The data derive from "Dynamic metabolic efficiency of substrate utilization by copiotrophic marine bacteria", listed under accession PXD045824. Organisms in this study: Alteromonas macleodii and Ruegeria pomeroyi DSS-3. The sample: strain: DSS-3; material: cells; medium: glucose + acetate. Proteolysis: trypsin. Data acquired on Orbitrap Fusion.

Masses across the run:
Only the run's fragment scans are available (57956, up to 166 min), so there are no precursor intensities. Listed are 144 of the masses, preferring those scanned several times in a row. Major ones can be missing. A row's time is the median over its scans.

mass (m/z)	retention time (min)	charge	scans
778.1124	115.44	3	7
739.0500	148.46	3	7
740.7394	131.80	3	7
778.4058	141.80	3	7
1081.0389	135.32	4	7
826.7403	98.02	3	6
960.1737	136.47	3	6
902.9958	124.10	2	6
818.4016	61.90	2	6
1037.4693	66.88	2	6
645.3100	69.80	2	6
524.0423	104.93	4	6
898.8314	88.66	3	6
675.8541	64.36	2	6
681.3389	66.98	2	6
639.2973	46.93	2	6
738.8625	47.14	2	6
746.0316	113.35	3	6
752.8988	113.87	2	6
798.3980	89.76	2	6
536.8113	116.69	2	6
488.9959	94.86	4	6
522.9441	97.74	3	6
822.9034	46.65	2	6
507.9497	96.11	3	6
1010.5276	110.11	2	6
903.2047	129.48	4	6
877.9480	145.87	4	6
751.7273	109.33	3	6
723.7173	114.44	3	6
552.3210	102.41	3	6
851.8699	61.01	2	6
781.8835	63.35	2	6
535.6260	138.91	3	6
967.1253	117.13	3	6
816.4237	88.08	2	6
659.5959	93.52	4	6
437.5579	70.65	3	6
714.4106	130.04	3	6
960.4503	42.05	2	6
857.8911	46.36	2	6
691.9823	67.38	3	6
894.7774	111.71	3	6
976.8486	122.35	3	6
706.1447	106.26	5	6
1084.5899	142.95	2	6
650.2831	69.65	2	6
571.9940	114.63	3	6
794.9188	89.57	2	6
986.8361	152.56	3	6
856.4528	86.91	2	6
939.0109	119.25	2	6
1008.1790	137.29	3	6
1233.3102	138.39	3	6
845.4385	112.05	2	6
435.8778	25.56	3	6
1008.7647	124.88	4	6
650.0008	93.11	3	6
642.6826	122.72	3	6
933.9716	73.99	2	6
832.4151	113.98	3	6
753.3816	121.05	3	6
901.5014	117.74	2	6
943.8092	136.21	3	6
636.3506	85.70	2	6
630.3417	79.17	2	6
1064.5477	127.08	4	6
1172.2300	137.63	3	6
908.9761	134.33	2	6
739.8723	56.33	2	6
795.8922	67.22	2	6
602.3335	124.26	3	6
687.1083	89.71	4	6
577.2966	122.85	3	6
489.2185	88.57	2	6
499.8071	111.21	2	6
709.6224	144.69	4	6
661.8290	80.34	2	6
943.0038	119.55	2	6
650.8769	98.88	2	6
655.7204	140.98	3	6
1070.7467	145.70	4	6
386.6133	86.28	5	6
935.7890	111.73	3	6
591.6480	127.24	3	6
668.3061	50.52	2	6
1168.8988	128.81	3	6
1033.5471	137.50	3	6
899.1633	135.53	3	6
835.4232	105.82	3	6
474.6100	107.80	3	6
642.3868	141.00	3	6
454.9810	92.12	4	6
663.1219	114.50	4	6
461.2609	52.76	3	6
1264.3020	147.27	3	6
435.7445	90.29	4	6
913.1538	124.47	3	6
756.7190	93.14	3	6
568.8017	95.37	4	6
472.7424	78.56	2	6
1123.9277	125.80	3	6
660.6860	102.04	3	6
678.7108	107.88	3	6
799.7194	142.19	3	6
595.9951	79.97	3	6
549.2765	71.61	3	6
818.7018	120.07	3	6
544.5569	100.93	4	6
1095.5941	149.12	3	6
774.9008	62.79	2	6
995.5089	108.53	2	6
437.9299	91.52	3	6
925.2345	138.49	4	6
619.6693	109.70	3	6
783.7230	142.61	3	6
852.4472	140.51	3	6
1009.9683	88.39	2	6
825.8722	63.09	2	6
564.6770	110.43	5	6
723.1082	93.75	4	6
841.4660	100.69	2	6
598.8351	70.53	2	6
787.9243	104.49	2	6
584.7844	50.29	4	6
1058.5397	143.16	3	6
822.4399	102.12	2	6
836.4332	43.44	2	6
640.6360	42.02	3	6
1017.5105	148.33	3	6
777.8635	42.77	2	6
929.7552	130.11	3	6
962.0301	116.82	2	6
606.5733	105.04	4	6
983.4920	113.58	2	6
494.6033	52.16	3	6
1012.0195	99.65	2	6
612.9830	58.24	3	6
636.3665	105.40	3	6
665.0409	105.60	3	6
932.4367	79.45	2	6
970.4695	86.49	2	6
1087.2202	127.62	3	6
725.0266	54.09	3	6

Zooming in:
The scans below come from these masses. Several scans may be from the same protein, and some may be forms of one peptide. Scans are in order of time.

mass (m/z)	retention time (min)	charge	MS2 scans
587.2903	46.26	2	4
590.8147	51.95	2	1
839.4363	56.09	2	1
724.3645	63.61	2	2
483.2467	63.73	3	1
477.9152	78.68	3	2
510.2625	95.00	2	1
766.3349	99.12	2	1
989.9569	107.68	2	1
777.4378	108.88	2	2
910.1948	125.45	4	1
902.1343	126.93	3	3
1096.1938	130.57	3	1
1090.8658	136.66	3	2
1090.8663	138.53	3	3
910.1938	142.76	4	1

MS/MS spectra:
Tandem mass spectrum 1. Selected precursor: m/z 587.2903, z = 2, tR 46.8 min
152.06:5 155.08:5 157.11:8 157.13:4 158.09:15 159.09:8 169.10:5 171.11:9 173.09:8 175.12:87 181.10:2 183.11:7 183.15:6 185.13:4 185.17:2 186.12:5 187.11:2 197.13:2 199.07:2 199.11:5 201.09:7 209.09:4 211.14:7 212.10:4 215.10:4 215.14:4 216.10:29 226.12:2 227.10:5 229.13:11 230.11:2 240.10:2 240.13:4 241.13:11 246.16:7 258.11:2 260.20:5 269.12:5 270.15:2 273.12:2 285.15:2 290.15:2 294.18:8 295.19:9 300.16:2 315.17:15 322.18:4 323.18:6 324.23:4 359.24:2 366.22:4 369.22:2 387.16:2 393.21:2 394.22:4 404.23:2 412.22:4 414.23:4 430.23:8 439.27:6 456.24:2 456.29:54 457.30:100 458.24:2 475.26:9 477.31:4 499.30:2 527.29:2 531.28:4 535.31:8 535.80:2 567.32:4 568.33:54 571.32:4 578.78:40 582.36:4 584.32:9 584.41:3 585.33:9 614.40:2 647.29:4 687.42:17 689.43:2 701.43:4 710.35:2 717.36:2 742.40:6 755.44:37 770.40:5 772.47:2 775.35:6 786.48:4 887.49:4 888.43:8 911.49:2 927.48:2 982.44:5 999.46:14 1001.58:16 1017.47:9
Possible identities:
#1 RELGAGWNDR | very high
Protein: Uncharacterized protein (SPO1751, Q5LSL6)
Fragment ions:
175.12  y1
578.78  prec-NH3^2+
158.09  y1-NH3
999.46  b9
584.32  b6
1017.47  y9
157.11  y1-H2O
159.09  imm W
888.43  y8
775.35  y7
742.40  a7
982.44  b9-NH3
770.40  b7
269.12  b2-NH3
647.29  y5
273.12  y2-NH3
527.29  b5
499.30  a5
387.16  y3-NH3
290.15  y2

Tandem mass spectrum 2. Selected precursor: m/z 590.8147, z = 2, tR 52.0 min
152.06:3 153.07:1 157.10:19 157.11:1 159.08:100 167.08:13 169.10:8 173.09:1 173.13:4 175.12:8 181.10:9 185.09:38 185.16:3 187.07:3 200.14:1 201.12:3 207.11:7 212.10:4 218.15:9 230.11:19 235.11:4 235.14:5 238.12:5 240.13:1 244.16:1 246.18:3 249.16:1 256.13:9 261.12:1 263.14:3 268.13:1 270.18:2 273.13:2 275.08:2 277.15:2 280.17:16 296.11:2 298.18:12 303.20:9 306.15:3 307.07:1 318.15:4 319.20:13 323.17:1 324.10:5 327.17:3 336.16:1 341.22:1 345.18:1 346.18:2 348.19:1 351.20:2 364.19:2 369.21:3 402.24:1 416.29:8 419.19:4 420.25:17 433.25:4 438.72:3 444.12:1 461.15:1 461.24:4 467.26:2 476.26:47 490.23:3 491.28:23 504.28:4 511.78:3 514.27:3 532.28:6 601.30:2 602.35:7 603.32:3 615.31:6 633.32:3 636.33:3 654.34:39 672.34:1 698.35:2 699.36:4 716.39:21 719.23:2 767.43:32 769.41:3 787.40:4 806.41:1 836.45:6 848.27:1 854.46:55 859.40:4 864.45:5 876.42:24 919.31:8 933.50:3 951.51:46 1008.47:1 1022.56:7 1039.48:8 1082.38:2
Possible identities:
#1 SAAPSLYATTAK | very high
Protein: Aldehyde dehydrogenase family protein (SPOA0260, Q5LKW9)
Fragment ions:
159.08  b2
854.46  y8
476.26  y9^2+
951.51  y9
654.34  y6
185.09  internal PS
767.43  y7
491.28  y5
157.10  internal PS-CO
230.11  b3
420.25  y4
280.17  internal PSL-H2O
167.08  internal PS-H2O
319.20  y3
298.18  internal PSL
218.15  y2
256.13  internal APS
169.10  internal AP
207.11  internal YA-CO
1022.56  y10
836.45  y8-H2O
532.28  internal PSLYA
238.12  internal APS-H2O
235.11  internal YA
461.24  internal PSLY
318.15  internal YAT-H2O
212.10  b3-H2O
633.32  internal PSLYAT
201.12  y2-NH3
933.50  y9-H2O
327.17  b4
636.33  y6-H2O
369.21  internal APSL
511.78  y10^2+
467.26  y9-H2O^2+
346.18  internal SLY-H2O
364.19  internal SLY
277.15  internal LY
173.09  internal AT
249.16  internal LY-CO
348.19  internal LYA
672.34  b7-H2O
345.18  internal ATTA
200.14  y2-H2O
402.24  y4-H2O
240.13  internal AAP
336.16  internal YAT

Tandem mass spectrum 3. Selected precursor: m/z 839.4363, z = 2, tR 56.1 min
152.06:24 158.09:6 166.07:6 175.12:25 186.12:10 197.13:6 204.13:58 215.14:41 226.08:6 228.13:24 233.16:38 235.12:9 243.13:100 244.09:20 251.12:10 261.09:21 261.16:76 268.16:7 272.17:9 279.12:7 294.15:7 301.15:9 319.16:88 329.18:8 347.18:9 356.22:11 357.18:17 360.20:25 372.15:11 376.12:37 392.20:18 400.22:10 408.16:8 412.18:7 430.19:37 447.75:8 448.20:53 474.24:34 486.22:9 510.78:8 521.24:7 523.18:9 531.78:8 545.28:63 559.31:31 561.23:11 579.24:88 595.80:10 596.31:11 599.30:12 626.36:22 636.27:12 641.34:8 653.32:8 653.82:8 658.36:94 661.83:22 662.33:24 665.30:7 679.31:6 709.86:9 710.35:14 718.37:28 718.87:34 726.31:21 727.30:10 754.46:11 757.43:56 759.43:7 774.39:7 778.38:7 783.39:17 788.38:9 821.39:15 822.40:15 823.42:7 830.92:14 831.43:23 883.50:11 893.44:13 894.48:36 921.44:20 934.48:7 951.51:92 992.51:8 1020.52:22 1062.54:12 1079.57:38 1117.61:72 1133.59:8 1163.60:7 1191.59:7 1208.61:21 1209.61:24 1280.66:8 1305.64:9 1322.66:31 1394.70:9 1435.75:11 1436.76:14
Possible identities:
#1 IEINEQGHVLANGQR | very high
Protein: DUF2125 domain-containing protein (SPO3441, Q5LMX1)
Fragment ions:
243.13  b2
658.36  y6
951.51  y9
545.28  y5
757.43  y7
215.14  a2
1079.57  y10
894.48  y8
474.24  y4
718.87  y13^2+ iso1
1322.66  y12
718.37  y13^2+
360.20  y3
175.12  y1
1209.61  y11 iso1
662.33  y12^2+ iso1
228.13  internal IN
831.43  prec-NH3^2+ iso1
661.83  y12^2+
1208.61  y11
244.09  internal NE
921.44  b8
357.18  internal EIN
1436.76  y13 iso1
830.92  prec-NH3^2+
893.44  a8
1062.54  y10-NH3
599.30  b5
1435.75  y13
372.15  internal NEQ
356.22  b3
595.80  y11-H2O^2+
709.86  y13-NH3^2+
486.22  internal EINE
1305.64  y12-NH3
1133.59  b10
641.34  y6-NH3
653.82  y12-NH3^2+ iso1
447.75  y8^2+
531.78  y10-NH3^2+
653.32  y12-NH3^2+
934.48  y9-NH3
774.39  y14-NH3^2+
1191.59  y11-NH3
294.15  internal GHV
158.09  y1-NH3
226.08  internal NE-H2O

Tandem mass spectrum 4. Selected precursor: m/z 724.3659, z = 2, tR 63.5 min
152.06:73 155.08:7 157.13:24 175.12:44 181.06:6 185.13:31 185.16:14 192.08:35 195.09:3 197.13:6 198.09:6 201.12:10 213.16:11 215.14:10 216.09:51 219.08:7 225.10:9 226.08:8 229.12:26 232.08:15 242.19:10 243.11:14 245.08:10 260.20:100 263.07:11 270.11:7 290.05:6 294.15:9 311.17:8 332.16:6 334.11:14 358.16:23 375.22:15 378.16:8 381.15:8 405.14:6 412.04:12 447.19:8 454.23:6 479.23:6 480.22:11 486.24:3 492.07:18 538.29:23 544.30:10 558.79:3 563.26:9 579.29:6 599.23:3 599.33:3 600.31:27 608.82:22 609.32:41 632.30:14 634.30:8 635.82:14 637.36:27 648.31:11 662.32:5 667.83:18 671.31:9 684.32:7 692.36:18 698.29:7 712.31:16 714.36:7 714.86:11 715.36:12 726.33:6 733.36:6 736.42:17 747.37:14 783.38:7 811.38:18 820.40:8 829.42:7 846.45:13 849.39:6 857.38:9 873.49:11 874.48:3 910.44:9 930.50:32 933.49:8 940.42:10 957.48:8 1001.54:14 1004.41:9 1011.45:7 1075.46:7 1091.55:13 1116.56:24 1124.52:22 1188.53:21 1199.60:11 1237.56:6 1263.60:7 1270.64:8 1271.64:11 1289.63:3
Possible identities:
#1 IAM(ox)DAGHVVYDLK | very high
Protein: DUF2125 domain-containing protein (SPO3441, Q5LMX1)
Fragment ions:
260.20  y2
930.50  y8
185.13  b2
637.36  y5
600.31  y11-CH4SO^2+
1116.56  y10
157.13  a2
538.29  y4
1188.53  b11
667.83  y12^2+
692.36  prec-CH4SO^2+
811.38  b8
736.42  y6
712.31  b7
375.22  y3
334.11  internal AM(ox)D
635.82  y12-CH4SO^2+
747.37  b8-CH4SO
1001.54  y9
632.30  y11^2+
846.45  b9-CH4SO
715.36  prec-H2O^2+
1271.64  y12-CH4SO iso1
648.31  b7-CH4SO
1199.60  y11-CH4SO
873.49  y7
242.19  y2-H2O
910.44  b9
1270.64  y12-CH4SO
378.16  internal VYD
447.19  b4
381.15  internal DAGH
684.32  a7
1263.60  y11
783.38  a8
454.23  b5-CH4SO
405.14  internal AM(ox)DA
332.16  b3
558.79  y10^2+

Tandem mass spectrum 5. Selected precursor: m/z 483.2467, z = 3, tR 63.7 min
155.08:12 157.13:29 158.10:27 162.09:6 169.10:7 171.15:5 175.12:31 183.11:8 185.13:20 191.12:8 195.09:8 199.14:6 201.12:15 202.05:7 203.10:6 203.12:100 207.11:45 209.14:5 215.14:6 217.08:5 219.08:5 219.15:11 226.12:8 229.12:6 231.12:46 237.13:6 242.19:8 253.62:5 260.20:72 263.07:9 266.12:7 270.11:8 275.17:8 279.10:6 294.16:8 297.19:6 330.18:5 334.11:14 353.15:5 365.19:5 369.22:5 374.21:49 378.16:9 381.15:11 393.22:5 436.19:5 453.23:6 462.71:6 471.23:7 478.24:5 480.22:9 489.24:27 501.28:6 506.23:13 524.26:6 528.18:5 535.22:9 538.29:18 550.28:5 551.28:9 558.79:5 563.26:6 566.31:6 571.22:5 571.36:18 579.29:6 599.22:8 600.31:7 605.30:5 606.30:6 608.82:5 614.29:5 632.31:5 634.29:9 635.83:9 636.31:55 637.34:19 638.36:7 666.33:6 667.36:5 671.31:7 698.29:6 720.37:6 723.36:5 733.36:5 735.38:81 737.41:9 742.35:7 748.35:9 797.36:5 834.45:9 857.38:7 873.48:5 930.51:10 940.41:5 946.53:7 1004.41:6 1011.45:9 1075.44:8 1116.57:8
The same neutral mass as scan 4, in a different charge state and at about the same time. Shared peaks include scan 4's b2, y2, y4, y7, y8, y10, y10^2+ and y11^2+.
Possible identities:
#1 IAM(ox)DAGHVVYDLK | high
Protein: DUF2125 domain-containing protein (SPO3441, Q5LMX1)
Fragment ions:
260.20  y2
157.13  a2
185.13  b2
538.29  y4
930.51  y8
1116.57  y10
242.19  y2-H2O
501.28  y9^2+
632.31  y11^2+
558.79  y10^2+
873.48  y7

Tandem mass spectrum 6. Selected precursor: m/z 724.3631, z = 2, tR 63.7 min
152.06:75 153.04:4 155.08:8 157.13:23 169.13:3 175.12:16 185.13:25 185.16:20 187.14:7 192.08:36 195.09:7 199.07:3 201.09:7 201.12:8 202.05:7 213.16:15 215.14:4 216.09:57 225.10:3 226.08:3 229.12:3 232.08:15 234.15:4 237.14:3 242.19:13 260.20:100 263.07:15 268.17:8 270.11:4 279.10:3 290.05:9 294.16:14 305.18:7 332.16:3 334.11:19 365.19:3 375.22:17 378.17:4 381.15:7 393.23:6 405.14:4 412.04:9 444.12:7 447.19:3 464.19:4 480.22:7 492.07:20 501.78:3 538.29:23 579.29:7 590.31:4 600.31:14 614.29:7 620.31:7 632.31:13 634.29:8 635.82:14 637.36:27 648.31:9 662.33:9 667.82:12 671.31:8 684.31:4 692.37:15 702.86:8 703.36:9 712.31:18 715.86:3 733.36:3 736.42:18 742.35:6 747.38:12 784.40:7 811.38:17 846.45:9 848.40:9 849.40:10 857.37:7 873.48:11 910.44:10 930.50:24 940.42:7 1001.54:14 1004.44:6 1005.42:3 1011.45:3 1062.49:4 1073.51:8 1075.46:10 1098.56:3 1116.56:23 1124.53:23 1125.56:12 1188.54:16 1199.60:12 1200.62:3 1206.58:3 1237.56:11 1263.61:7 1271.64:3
The same precursor as scan 4 and at about the same time. Recurring here: that scan's y6, y7, y8, y9, y10, y11, y11^2+ and y12^2+.
Possible identities:
#1 IAM(ox)DAGHVVYDLK | very high
Protein: DUF2125 domain-containing protein (SPO3441, Q5LMX1)
Fragment ions:
260.20  y2
637.36  y5
185.13  b2
930.50  y8
538.29  y4
1116.56  y10
157.13  a2
1124.53  b11-CH4SO
334.11  internal AM(ox)D
736.42  y6
712.31  b7
811.38  b8
375.22  y3
1188.54  b11
692.37  prec-CH4SO^2+
1001.54  y9
600.31  y11-CH4SO^2+
635.82  y12-CH4SO^2+
294.16  internal GHV
242.19  y2-H2O
632.31  y11^2+
747.38  b8-CH4SO
667.82  y12^2+
1199.60  y11-CH4SO
873.48  y7
910.44  b9
648.31  b7-CH4SO
268.17  b3-CH4SO
1073.51  b10
1263.61  y11
381.15  internal DAGH
393.23  internal GHVV
405.14  internal AM(ox)DA
684.31  a7
378.17  internal VYD
332.16  b3
447.19  b4
715.86  prec-NH3^2+
1098.56  y10-H2O
365.19  internal AGHV

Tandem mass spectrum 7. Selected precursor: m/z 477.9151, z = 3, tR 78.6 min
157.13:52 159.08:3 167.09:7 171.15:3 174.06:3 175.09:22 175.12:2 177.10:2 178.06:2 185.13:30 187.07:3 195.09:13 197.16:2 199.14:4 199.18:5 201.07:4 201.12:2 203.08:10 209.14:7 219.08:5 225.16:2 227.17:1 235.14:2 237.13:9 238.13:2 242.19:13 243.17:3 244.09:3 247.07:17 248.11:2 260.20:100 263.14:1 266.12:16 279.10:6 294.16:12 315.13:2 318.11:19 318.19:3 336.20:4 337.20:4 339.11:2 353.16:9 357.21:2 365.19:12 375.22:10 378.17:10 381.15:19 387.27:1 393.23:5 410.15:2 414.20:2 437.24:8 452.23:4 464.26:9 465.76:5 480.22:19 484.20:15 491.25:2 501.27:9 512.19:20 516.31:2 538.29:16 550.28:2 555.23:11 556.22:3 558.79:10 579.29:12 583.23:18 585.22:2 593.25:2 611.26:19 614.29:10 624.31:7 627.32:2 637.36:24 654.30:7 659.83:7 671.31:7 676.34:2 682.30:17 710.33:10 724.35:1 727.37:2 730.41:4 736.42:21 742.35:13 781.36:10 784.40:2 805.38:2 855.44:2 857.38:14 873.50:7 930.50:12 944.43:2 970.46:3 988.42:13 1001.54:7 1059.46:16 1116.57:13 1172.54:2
Against scan 6, this peptide measures about 15.99 Da lighter. Recurring here: scan 6's y2, y3, y4, y5, y6, y8, y9 and y10. Shifted by that mass, divided by the ion's charge: scan 6's b11 to 1172.54, y11^2+ to 624.31, y12^2+ to 659.83.
Possible identities:
#1 IAMDAGHVVYDLK | very high
Protein: DUF2125 domain-containing protein (SPO3441, Q5LMX1)
Fragment ions:
260.20  y2
157.13  a2
185.13  b2
637.36  y5
736.42  y6
318.11  internal AMD
381.15  internal DAGH
538.29  y4
266.12  internal AGH
1116.57  y10
242.19  y2-H2O
365.19  internal AGHV
294.16  internal GHV
930.50  y8
375.22  y3
378.17  internal VYD
558.79  y10^2+
501.27  y9^2+
437.24  y7^2+
624.31  y11^2+
1001.54  y9
659.83  y12^2+
393.23  internal GHVV
465.76  y8^2+
336.20  internal HVV
244.09  internal DAG
243.17  y2-NH3
491.25  internal VYDL
1172.54  b11
357.21  y3-H2O
550.28  y10-NH3^2+

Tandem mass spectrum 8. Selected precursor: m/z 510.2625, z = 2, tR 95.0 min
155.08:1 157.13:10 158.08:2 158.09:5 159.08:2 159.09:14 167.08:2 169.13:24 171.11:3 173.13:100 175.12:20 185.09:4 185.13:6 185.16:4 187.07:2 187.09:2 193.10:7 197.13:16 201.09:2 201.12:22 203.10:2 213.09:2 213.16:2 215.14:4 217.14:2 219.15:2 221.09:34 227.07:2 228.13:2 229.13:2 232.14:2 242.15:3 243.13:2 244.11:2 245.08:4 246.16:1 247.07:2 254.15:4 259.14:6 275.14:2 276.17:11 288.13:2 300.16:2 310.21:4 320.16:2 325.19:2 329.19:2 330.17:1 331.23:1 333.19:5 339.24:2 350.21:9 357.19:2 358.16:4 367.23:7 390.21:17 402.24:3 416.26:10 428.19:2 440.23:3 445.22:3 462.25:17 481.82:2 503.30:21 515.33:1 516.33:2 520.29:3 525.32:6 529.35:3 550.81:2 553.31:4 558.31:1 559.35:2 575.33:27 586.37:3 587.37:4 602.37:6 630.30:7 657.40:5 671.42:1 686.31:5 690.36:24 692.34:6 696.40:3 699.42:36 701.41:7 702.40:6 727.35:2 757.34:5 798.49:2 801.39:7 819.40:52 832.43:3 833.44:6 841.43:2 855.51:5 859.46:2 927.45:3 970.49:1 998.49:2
Possible identities:
#1 SLEDLWTR | very high
Protein: Ribosomal RNA small subunit methyltransferase G (rsmG, Q5LWF2)
Fragment ions:
173.13  a2
819.40  y6
575.33  y4
690.36  y5
201.12  b2
175.12  y1
462.25  y3
159.09  imm W
276.17  y2
801.39  y6-H2O
259.14  y2-NH3
158.09  y1-NH3
358.16  internal LED
245.08  internal ED
215.14  internal LE-CO
445.22  y3-NH3
243.13  internal LE
227.07  internal ED-H2O
288.13  internal WT
330.17  b3
Apparently also in the isolation window: YGVPVIGWK (2+, m/z 509.79): b2 221.09, b3 320.16, y2 333.19, y3 390.21, y4 503.30, y5 602.37, y6 699.42, y7 798.49, y8 855.51

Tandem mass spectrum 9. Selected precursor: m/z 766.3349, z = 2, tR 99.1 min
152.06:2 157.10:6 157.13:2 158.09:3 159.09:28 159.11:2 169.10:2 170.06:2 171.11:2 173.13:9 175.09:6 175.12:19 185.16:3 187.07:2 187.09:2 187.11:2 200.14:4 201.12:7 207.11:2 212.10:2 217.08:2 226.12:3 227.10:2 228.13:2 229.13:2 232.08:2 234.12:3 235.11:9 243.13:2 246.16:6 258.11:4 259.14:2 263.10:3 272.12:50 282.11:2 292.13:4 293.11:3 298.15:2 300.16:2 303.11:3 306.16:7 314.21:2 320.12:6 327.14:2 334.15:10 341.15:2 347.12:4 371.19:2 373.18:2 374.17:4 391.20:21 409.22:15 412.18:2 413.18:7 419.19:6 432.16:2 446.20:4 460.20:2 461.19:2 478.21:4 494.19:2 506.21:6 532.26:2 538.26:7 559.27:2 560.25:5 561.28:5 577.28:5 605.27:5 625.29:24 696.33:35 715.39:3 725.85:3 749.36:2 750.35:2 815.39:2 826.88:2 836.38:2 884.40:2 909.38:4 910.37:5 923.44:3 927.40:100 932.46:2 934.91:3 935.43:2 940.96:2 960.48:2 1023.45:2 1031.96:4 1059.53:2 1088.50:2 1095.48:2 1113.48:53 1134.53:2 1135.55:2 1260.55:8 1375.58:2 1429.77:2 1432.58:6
Possible identities:
#1 VGDFWC(cam)AASEYAR | very high
Protein: Uncharacterized protein (SPO1751, Q5LSL6)
Fragment ions:
927.40  y8
1113.48  y9
272.12  b3
696.33  y6
159.09  imm W
625.29  y5
391.20  a4
175.12  y1
409.22  y3
334.15  internal FW
235.11  internal YA
1260.55  y10
538.26  y4
306.16  internal FW-CO
1432.58  y12
246.16  y2
320.12  internal GDF
157.10  b2
506.21  internal GDFW
419.19  b4
910.37  y8-NH3
577.28  a5
605.27  b5
347.12  internal WC(cam)
909.38  y8-H2O
303.11  internal C(cam)AA
293.11  internal EY
158.09  y1-NH3
263.10  internal DF
1375.58  y11
232.08  internal C(cam)A
217.08  internal SE
494.19  internal FWC(cam)
229.13  y2-NH3
749.36  y7-H2O
207.11  internal YA-CO
750.35  y7-NH3

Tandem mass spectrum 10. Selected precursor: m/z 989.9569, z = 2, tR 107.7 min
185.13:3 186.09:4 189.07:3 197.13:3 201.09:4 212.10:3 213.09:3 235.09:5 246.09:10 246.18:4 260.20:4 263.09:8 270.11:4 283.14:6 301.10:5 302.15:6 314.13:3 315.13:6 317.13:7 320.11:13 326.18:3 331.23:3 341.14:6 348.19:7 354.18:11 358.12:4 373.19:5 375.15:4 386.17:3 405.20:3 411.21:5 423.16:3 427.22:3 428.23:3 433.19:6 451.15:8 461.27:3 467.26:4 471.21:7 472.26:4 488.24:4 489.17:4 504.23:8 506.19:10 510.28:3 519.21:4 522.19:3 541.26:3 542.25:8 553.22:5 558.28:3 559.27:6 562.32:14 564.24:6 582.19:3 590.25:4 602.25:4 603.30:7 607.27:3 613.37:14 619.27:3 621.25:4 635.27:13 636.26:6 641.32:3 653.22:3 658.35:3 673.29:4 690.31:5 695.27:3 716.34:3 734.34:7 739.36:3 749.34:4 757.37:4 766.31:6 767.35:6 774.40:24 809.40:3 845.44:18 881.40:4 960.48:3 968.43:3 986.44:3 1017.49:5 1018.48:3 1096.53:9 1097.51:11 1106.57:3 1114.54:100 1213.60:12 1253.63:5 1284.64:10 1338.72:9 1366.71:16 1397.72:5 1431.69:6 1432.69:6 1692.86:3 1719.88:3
Possible identities:
#1 MMMGMLAVPGDAPDTLNSK | very high
Protein: DUF2125 domain-containing protein (SPO3441, Q5LMX1)
Fragment ions:
1114.54  y11
774.40  y7
845.44  y8
562.32  y5
320.11  internal MMG
1213.60  y12
1097.51  y11-NH3
1284.64  y13
1096.53  y11-H2O
263.09  b2
451.15  b4
348.19  y3
341.14  internal PGDA
766.31  b7
433.19  internal MGML
302.15  internal GML
1397.72  y14
235.09  a2
553.22  internal PGDAPD
373.19  internal GMLA
1017.49  y10
270.11  internal PGD
757.37  y7-NH3
461.27  y4
314.13  internal PDT
427.22  internal PDTL
423.16  a4
695.27  b6
541.26  internal PDTLN
582.19  b5
Apparently also in the isolation window: LGRFPETAAYFLPGGAAIK (2+, m/z 990.04): y2 260.20, y3 331.23, y7 613.37, b10 1106.57, b11 1253.63, b12 1366.71, b17 1719.88

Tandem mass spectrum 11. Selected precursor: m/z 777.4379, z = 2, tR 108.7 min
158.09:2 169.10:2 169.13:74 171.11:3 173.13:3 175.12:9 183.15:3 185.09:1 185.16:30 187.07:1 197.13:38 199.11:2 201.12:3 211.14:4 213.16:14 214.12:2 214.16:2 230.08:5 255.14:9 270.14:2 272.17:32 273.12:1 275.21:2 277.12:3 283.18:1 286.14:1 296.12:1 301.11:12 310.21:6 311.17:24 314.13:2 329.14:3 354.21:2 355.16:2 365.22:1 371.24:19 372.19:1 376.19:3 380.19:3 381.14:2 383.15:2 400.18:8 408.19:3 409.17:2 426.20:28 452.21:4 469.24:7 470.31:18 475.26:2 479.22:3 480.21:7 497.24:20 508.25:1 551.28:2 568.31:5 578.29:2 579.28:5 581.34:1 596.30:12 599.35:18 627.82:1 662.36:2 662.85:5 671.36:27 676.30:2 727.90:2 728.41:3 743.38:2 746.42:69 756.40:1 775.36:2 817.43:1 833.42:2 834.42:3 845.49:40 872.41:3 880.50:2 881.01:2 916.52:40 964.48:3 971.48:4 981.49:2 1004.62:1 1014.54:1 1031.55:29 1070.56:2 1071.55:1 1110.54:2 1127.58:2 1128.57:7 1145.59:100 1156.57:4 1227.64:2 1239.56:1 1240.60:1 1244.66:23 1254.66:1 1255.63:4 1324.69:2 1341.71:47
Possible identities:
#1 VLPVNDAVFEVVPR | very high
Protein: Uncharacterized protein (SPO1751, Q5LSL6)
Fragment ions:
1145.59  y10
169.13  internal PV-CO
746.42  y6
1341.71  y12
916.52  y8
845.49  y7
197.13  internal PV
272.17  y2
185.16  a2
1031.55  y9
426.20  internal PVND
671.36  y12^2+
311.17  internal PVN
1244.66  y11
497.24  internal PVNDA
371.24  y3
470.31  y4
599.35  y5
213.16  b2
596.30  internal PVNDAV
301.11  internal NDA
255.14  y2-NH3
175.12  y1
400.18  internal VNDA
1128.57  y10-NH3
310.21  b3
230.08  internal ND
662.85  y12-NH3^2+
211.14  internal LP
183.15  internal LP-CO
376.19  internal VFE
728.41  y6-H2O
329.14  internal VND
277.12  internal FE
171.11  internal AV
727.90  y13^2+
662.36  y12-H2O^2+
1324.69  y12-NH3
475.26  internal VFEV
1227.64  y11-NH3
214.12  internal VN
354.21  y3-NH3
1127.58  y10-H2O
158.09  y1-NH3
187.07  internal DA
286.14  internal DAV
581.34  y5-H2O

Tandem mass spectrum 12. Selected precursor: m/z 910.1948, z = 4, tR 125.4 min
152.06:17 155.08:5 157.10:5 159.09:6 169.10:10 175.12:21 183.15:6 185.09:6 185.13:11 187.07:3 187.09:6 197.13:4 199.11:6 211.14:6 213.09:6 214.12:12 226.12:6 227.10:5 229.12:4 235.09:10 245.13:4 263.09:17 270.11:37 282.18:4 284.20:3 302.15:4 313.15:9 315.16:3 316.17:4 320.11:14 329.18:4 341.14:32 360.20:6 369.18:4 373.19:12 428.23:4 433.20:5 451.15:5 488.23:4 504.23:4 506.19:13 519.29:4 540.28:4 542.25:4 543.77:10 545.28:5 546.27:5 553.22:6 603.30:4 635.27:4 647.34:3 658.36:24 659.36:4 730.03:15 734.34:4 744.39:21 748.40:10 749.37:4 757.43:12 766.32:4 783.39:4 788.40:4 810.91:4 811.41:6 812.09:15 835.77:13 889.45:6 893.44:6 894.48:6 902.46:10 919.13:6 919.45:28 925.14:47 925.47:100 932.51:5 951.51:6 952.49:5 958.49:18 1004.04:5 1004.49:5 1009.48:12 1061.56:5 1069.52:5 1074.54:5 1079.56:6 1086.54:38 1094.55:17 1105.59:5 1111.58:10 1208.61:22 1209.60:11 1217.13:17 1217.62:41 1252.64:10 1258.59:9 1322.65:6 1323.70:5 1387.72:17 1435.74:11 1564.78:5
Against scan 10, this peptide measures about 1658.85 Da heavier. The peaks in common include scan 10's b2, b4 and b7.
Possible identities:
#1 MMMGMLAVPGDAPDTLNSKIEINEQGHVLANGQR | very high
Protein: DUF2125 domain-containing protein (SPO3441, Q5LMX1)
Fragment ions:
925.47  y26^3+ iso1
925.14  y26^3+
1217.62  y22^2+ iso1
270.11  internal PGD
341.14  internal PGDA
658.36  y6
1208.61  y11
175.12  y1
1217.13  y22^2+
263.09  b2
320.11  internal MMG
757.43  y7
373.19  internal GMLA
1435.74  y13
235.09  a2
1252.64  y23^2+
360.20  y3
951.51  y9
1079.56  y10
553.22  internal PGDAPD
1322.65  y12
894.48  y8
1564.78  y14
451.15  b4
545.28  y5
1004.04  y18^2+
433.20  internal MGML
369.18  internal VPGD
302.15  internal GML
766.32  b7
316.17  internal MLA
540.28  y10^2+
329.18  internal TLN
315.16  internal LNS
284.20  internal LAV

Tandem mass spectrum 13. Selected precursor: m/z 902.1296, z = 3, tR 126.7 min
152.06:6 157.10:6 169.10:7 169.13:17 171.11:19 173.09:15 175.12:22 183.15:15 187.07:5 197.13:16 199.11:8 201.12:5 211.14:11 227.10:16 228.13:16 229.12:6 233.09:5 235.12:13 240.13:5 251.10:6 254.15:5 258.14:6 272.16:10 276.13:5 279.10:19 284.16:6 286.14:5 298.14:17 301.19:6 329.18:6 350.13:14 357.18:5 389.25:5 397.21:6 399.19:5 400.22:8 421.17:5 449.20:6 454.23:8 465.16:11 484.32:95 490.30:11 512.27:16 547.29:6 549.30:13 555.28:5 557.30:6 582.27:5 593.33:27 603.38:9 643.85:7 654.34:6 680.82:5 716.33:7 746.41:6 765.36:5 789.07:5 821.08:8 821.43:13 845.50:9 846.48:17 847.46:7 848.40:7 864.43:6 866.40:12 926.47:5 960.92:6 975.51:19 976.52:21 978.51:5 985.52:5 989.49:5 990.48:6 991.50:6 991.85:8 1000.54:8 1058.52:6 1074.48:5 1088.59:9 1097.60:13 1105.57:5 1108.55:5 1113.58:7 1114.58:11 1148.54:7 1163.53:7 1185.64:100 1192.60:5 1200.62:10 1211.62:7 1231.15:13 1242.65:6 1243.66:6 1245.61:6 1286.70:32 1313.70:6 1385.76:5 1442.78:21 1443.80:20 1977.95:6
Possible identities:
#1 TAVQFSMTPEAVGVTPLENELTTIR | very high
Protein: Uncharacterized protein (SPO1751, Q5LSL6)
Fragment ions:
1185.64  y10
1286.70  y11
593.33  y10^2+
175.12  y1
976.52  y8 iso1
1442.78  y13
975.51  y8
298.14  internal PEA
846.48  y7
228.13  internal AVG
173.09  b2
866.40  b8
490.30  y4
272.16  b3
603.38  y5
1088.59  y9
454.23  internal PLEN
400.22  b4
1163.53  b11
643.85  y11^2+
848.40  b8-H2O
547.29  b5
258.14  internal GVT
397.21  internal PEAV
240.13  internal GVT-H2O
254.15  b3-H2O
765.36  b7
389.25  y3
399.19  internal TPEA
1074.48  b10-H2O
1385.76  y12
357.18  internal LEN

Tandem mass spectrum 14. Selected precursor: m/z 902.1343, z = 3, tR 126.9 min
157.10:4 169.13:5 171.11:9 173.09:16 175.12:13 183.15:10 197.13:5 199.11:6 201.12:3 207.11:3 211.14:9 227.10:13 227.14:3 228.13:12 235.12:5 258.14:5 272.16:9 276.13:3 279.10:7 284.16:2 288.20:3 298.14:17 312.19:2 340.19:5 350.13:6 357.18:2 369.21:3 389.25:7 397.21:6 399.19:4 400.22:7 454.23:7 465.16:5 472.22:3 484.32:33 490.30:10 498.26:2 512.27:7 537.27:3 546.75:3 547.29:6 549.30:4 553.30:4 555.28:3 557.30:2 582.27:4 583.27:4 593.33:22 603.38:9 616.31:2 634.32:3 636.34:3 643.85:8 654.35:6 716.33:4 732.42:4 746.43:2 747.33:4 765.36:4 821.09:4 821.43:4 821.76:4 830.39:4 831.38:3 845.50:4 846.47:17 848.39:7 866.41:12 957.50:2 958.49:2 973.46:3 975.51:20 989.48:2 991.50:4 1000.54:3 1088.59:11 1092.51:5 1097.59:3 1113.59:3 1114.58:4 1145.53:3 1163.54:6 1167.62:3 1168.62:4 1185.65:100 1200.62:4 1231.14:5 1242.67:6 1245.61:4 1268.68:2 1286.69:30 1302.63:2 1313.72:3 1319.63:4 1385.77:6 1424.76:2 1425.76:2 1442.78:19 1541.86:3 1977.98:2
The same precursor as scan 13 and at about the same time. Recurring here: that scan's y8, y9, y10, y10^2+, y11, y11^2+, y12 and y13.
Possible identities:
#1 TAVQFSMTPEAVGVTPLENELTTIR | very high
Protein: Uncharacterized protein (SPO1751, Q5LSL6)
Fragment ions:
1185.65  y10
1286.69  y11
593.33  y10^2+
975.51  y8
1442.78  y13
846.47  y7
298.14  internal PEA
173.09  b2
227.10  internal PE
175.12  y1
228.13  internal VQ
866.41  b8
1088.59  y9
183.15  internal PL-CO
490.30  y4
603.38  y5
171.11  internal AV
211.14  internal PL
272.16  b3
643.85  y11^2+
848.39  b8-H2O
454.23  internal PLEN
400.22  b4
389.25  y3
1163.54  b11
397.21  internal PEAV
1385.77  y12
547.29  b5
199.11  internal TP
340.19  internal PLE
258.14  internal GVT
1092.51  b10
765.36  b7
583.27  internal PLENE
1319.63  b13
399.19  internal TPEA
157.10  internal VG
1168.62  y10-NH3
732.42  y6
553.30  internal PEAVGV
201.12  internal VT
288.20  y2
1145.53  b11-H2O
276.13  internal QF
634.32  b6
1541.86  y14
357.18  internal LEN
616.31  b6-H2O
1425.76  y13-NH3
958.49  y8-NH3
1268.68  y11-H2O
1424.76  y13-H2O
957.50  y8-H2O
312.19  internal TPL

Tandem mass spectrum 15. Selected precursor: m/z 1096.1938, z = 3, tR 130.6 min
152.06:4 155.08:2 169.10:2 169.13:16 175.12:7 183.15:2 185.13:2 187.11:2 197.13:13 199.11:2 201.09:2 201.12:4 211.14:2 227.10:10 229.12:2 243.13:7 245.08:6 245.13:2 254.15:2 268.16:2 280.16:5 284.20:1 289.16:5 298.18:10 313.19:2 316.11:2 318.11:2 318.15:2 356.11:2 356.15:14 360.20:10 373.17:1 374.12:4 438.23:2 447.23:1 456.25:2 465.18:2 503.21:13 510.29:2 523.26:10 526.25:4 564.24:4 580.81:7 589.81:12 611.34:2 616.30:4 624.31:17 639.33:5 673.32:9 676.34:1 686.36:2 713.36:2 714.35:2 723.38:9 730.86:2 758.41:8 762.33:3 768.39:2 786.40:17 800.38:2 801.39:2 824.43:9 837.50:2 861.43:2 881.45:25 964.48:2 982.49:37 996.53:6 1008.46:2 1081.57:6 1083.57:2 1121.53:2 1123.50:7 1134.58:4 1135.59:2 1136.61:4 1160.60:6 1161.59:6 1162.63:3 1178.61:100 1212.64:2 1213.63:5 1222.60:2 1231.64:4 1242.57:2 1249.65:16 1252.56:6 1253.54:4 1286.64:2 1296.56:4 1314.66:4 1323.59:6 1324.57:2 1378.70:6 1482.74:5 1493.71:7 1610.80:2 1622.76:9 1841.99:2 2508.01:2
Possible identities:
#1 IGLPEEFPLSFTM(ox)SVEDEAPVTGTVTYANR | very high
Protein: DUF2125 domain-containing protein (SPO3441, Q5LMX1)
Fragment ions:
1178.61  y11
982.49  y9
881.45  y8
786.40  b7
624.31  y5
169.13  internal PV-CO
1249.65  y12
356.15  internal PEE
197.13  internal PV
503.21  internal PEEF
589.81  y11^2+
227.10  internal PE
523.26  y4
360.20  y3
298.18  internal PLS
1622.76  y15
723.38  y6
824.43  y7
758.41  a7
580.81  y11-H2O^2+
1493.71  y14
175.12  y1
1081.57  y10
1161.59  y11-NH3
245.08  internal ED
1160.60  y11-H2O
1378.70  y13
996.53  b9
639.33  b6
289.16  y2
280.16  internal PLS-H2O
201.12  internal LS
374.12  internal EDE
1231.64  y12-H2O
201.09  internal EA
1083.57  b10
510.29  b5
316.11  internal DEA
356.11  internal EDE-H2O
964.48  y9-H2O
183.15  internal LP-CO
245.13  internal FP
1212.64  b11-H2O
268.16  internal GLP
768.39  b7-H2O
169.10  internal AP
187.11  internal SV
211.14  internal LP
611.34  a6
861.43  y16^2+
199.11  internal PE-CO
229.12  internal VE
456.25  internal PVTGT
284.20  b3

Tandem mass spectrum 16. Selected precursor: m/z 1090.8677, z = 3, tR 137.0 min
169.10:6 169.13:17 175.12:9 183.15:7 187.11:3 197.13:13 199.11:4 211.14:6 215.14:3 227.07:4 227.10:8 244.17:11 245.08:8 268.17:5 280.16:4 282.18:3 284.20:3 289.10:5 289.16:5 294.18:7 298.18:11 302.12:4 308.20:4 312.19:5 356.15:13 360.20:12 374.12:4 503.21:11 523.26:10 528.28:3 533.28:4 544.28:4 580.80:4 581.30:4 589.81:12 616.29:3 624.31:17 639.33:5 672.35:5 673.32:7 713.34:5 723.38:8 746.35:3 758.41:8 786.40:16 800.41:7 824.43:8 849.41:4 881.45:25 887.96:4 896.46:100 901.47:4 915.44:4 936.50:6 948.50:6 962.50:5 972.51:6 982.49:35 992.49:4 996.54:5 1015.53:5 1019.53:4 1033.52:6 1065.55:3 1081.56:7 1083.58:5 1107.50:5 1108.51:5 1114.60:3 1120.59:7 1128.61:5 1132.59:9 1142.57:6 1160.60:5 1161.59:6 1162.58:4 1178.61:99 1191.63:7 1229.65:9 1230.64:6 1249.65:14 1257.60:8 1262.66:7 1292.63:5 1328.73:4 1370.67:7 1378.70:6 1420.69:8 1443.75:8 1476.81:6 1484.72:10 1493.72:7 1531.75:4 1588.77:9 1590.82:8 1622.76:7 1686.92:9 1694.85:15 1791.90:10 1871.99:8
Against scan 15, the neutral mass is about 15.98 Da lighter. Recurring here: that scan's y9, y10, y11, y11^2+, y12, y13, y14 and y15.
Possible identities:
#1 IGLPEEFPLSFTMSVEDEAPVTGTVTYANR | very high
Protein: DUF2125 domain-containing protein (SPO3441, Q5LMX1)
Fragment ions:
1178.61  y11
982.49  y9
881.45  y8
624.31  y5
786.40  b7
1249.65  y12
356.15  internal PEE
589.81  y11^2+
360.20  y3
298.18  internal PLS
503.21  internal PEEF
523.26  y4
175.12  y1
723.38  y6
824.43  y7
758.41  a7
1081.56  y10
1622.76  y15
1493.72  y14
1230.64  b11
1161.59  y11-NH3
1378.70  y13
289.16  y2
639.33  b6
1083.58  b10
996.54  b9
268.17  internal GLP
1160.60  y11-H2O
581.30  y11-H2O^2+ iso1
280.16  internal PLS-H2O
1531.75  b14-H2O
580.80  y11-H2O^2+
374.12  internal EDE
284.20  b3
1065.55  b10-H2O

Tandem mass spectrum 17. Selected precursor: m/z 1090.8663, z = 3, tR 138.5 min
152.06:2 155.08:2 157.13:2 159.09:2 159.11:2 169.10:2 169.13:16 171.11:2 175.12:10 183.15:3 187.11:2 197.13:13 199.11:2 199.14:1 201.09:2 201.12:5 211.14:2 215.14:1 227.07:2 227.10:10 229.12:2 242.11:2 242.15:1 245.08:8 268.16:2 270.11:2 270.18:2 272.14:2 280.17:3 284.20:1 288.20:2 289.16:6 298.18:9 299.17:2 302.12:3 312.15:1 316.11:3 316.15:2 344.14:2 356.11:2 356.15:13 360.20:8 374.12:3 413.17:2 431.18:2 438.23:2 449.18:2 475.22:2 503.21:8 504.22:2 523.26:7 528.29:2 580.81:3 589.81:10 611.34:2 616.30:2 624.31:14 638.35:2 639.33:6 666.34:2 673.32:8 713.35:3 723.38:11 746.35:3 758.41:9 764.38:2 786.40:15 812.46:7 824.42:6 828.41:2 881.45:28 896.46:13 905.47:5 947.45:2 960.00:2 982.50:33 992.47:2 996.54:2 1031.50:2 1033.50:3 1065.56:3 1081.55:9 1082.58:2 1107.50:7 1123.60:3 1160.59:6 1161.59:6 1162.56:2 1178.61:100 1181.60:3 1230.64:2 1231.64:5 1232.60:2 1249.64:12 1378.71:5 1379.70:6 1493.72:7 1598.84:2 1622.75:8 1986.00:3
Same precursor as scan 16. Recurring here: scan 16's y9, y10, y11, y11^2+, y12, y13, y14 and y15.
Possible identities:
#1 IGLPEEFPLSFTMSVEDEAPVTGTVTYANR | very high
Protein: DUF2125 domain-containing protein (SPO3441, Q5LMX1)
Fragment ions:
1178.61  y11
982.50  y9
881.45  y8
169.13  internal PV-CO
786.40  b7
624.31  y5
356.15  internal PEE
197.13  internal PV
1249.64  y12
723.38  y6
227.10  internal PE
589.81  y11^2+
175.12  y1
758.41  a7
1081.55  y10
298.18  internal PLS
503.21  internal PEEF
245.08  internal ED
360.20  y3
1622.75  y15
1493.72  y14
523.26  y4
1379.70  y13 iso1
1161.59  y11-NH3
639.33  b6
1160.59  y11-H2O
289.16  y2
824.42  y7
201.12  internal LS
1231.64  y12-H2O
1378.71  y13
316.11  internal DEA
580.81  y11-H2O^2+
1065.56  b10-H2O
280.17  internal PLS-H2O
713.35  internal PEEFPL
374.12  internal EDE
183.15  internal LP-CO
187.11  internal SV
169.10  internal AP
227.07  internal ED-H2O
1230.64  b11
159.11  internal SV-CO
268.16  internal GLP
272.14  y2-NH3
344.14  internal VED
201.09  internal EA
996.54  b9
211.14  internal LP
611.34  a6
431.18  internal SVED
229.12  internal VE
199.11  internal PE-CO
171.11  b2
356.11  internal EDE-H2O
284.20  b3

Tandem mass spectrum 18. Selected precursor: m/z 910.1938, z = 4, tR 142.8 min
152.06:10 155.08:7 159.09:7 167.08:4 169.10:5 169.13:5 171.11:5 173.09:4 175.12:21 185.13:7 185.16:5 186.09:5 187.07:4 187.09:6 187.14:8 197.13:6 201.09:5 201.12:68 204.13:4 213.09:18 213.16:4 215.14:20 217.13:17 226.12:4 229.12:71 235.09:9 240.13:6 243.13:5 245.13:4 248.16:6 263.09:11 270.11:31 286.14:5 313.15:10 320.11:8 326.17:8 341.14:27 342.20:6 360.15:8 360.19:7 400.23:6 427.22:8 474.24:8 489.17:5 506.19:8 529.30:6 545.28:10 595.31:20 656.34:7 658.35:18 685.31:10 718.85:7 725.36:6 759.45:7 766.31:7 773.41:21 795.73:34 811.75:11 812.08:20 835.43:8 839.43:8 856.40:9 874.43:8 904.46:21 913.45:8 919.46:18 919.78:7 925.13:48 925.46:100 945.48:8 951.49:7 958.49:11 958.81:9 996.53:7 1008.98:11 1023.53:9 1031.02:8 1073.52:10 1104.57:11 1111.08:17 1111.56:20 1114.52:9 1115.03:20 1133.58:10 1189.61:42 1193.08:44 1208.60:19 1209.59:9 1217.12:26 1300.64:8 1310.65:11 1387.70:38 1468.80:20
Same precursor as scan 12, but 17 min later. Recurring here: scan 12's y1, y3, y5, y6, y9, y11, y22^2+ and y26^3+.
Possible identities:
#1 MMMGMLAVPGDAPDTLNSKIEINEQGHVLANGQR | high
Protein: DUF2125 domain-containing protein (SPO3441, Q5LMX1)
Fragment ions:
925.46  y26^3+ iso1
925.13  y26^3+
1217.12  y22^2+
175.12  y1
812.08  y22^3+ iso1
1208.60  y11
658.35  y6
1111.08  y20^2+
263.09  b2
811.75  y22^3+
545.28  y5
235.09  a2
474.24  y4
839.43  y15^2+
835.43  y23^3+
951.49  y9
360.19  y3
766.31  b7

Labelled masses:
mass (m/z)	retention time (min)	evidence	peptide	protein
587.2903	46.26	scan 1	RELGAGWNDR	Uncharacterized protein (Q5LSL6)
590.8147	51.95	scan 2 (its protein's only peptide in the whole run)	SAAPSLYATTAK	Aldehyde dehydrogenase family protein (Q5LKW9) (rests on one peptide)
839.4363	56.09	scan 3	IEINEQGHVLANGQR	DUF2125 domain-containing protein (Q5LMX1)
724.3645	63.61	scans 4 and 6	IAM(ox)DAGHVVYDLK	DUF2125 domain-containing protein (Q5LMX1)
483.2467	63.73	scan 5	IAM(ox)DAGHVVYDLK	DUF2125 domain-containing protein (Q5LMX1)
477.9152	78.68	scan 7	IAMDAGHVVYDLK	DUF2125 domain-containing protein (Q5LMX1)
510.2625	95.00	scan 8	SLEDLWTR	rsmG
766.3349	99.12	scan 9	VGDFWC(cam)AASEYAR	Uncharacterized protein (Q5LSL6)
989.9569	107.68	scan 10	MMMGMLAVPGDAPDTLNSK	DUF2125 domain-containing protein (Q5LMX1)
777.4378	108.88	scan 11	VLPVNDAVFEVVPR	Uncharacterized protein (Q5LSL6)
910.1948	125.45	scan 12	MMMGMLAVPGDAPDTLNSKIEINEQGHVLANGQR	DUF2125 domain-containing protein (Q5LMX1)
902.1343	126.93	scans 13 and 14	TAVQFSMTPEAVGVTPLENELTTIR	Uncharacterized protein (Q5LSL6)
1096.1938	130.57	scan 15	IGLPEEFPLSFTM(ox)SVEDEAPVTGTVTYANR	DUF2125 domain-containing protein (Q5LMX1)
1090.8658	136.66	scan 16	IGLPEEFPLSFTMSVEDEAPVTGTVTYANR	DUF2125 domain-containing protein (Q5LMX1)
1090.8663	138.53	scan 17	IGLPEEFPLSFTMSVEDEAPVTGTVTYANR	DUF2125 domain-containing protein (Q5LMX1)
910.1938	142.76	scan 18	MMMGMLAVPGDAPDTLNSKIEINEQGHVLANGQR	DUF2125 domain-containing protein (Q5LMX1)

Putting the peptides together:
- Scans 1, 9, 11, 13 and 14: 4 peptides of Uncharacterized protein (SPO1751, Q5LSL6). These scans cover residues 31-44, 49-71 and 88-112 of its 137 residues.
- Scans 3, 4, 5, 6, 7, 10, 12, 15, 16, 17 and 18: 5 peptides of DUF2125 domain-containing protein (SPO3441, Q5LMX1). These scans cover residues 94-123, 282-294 and 473-506 of its 508 residues.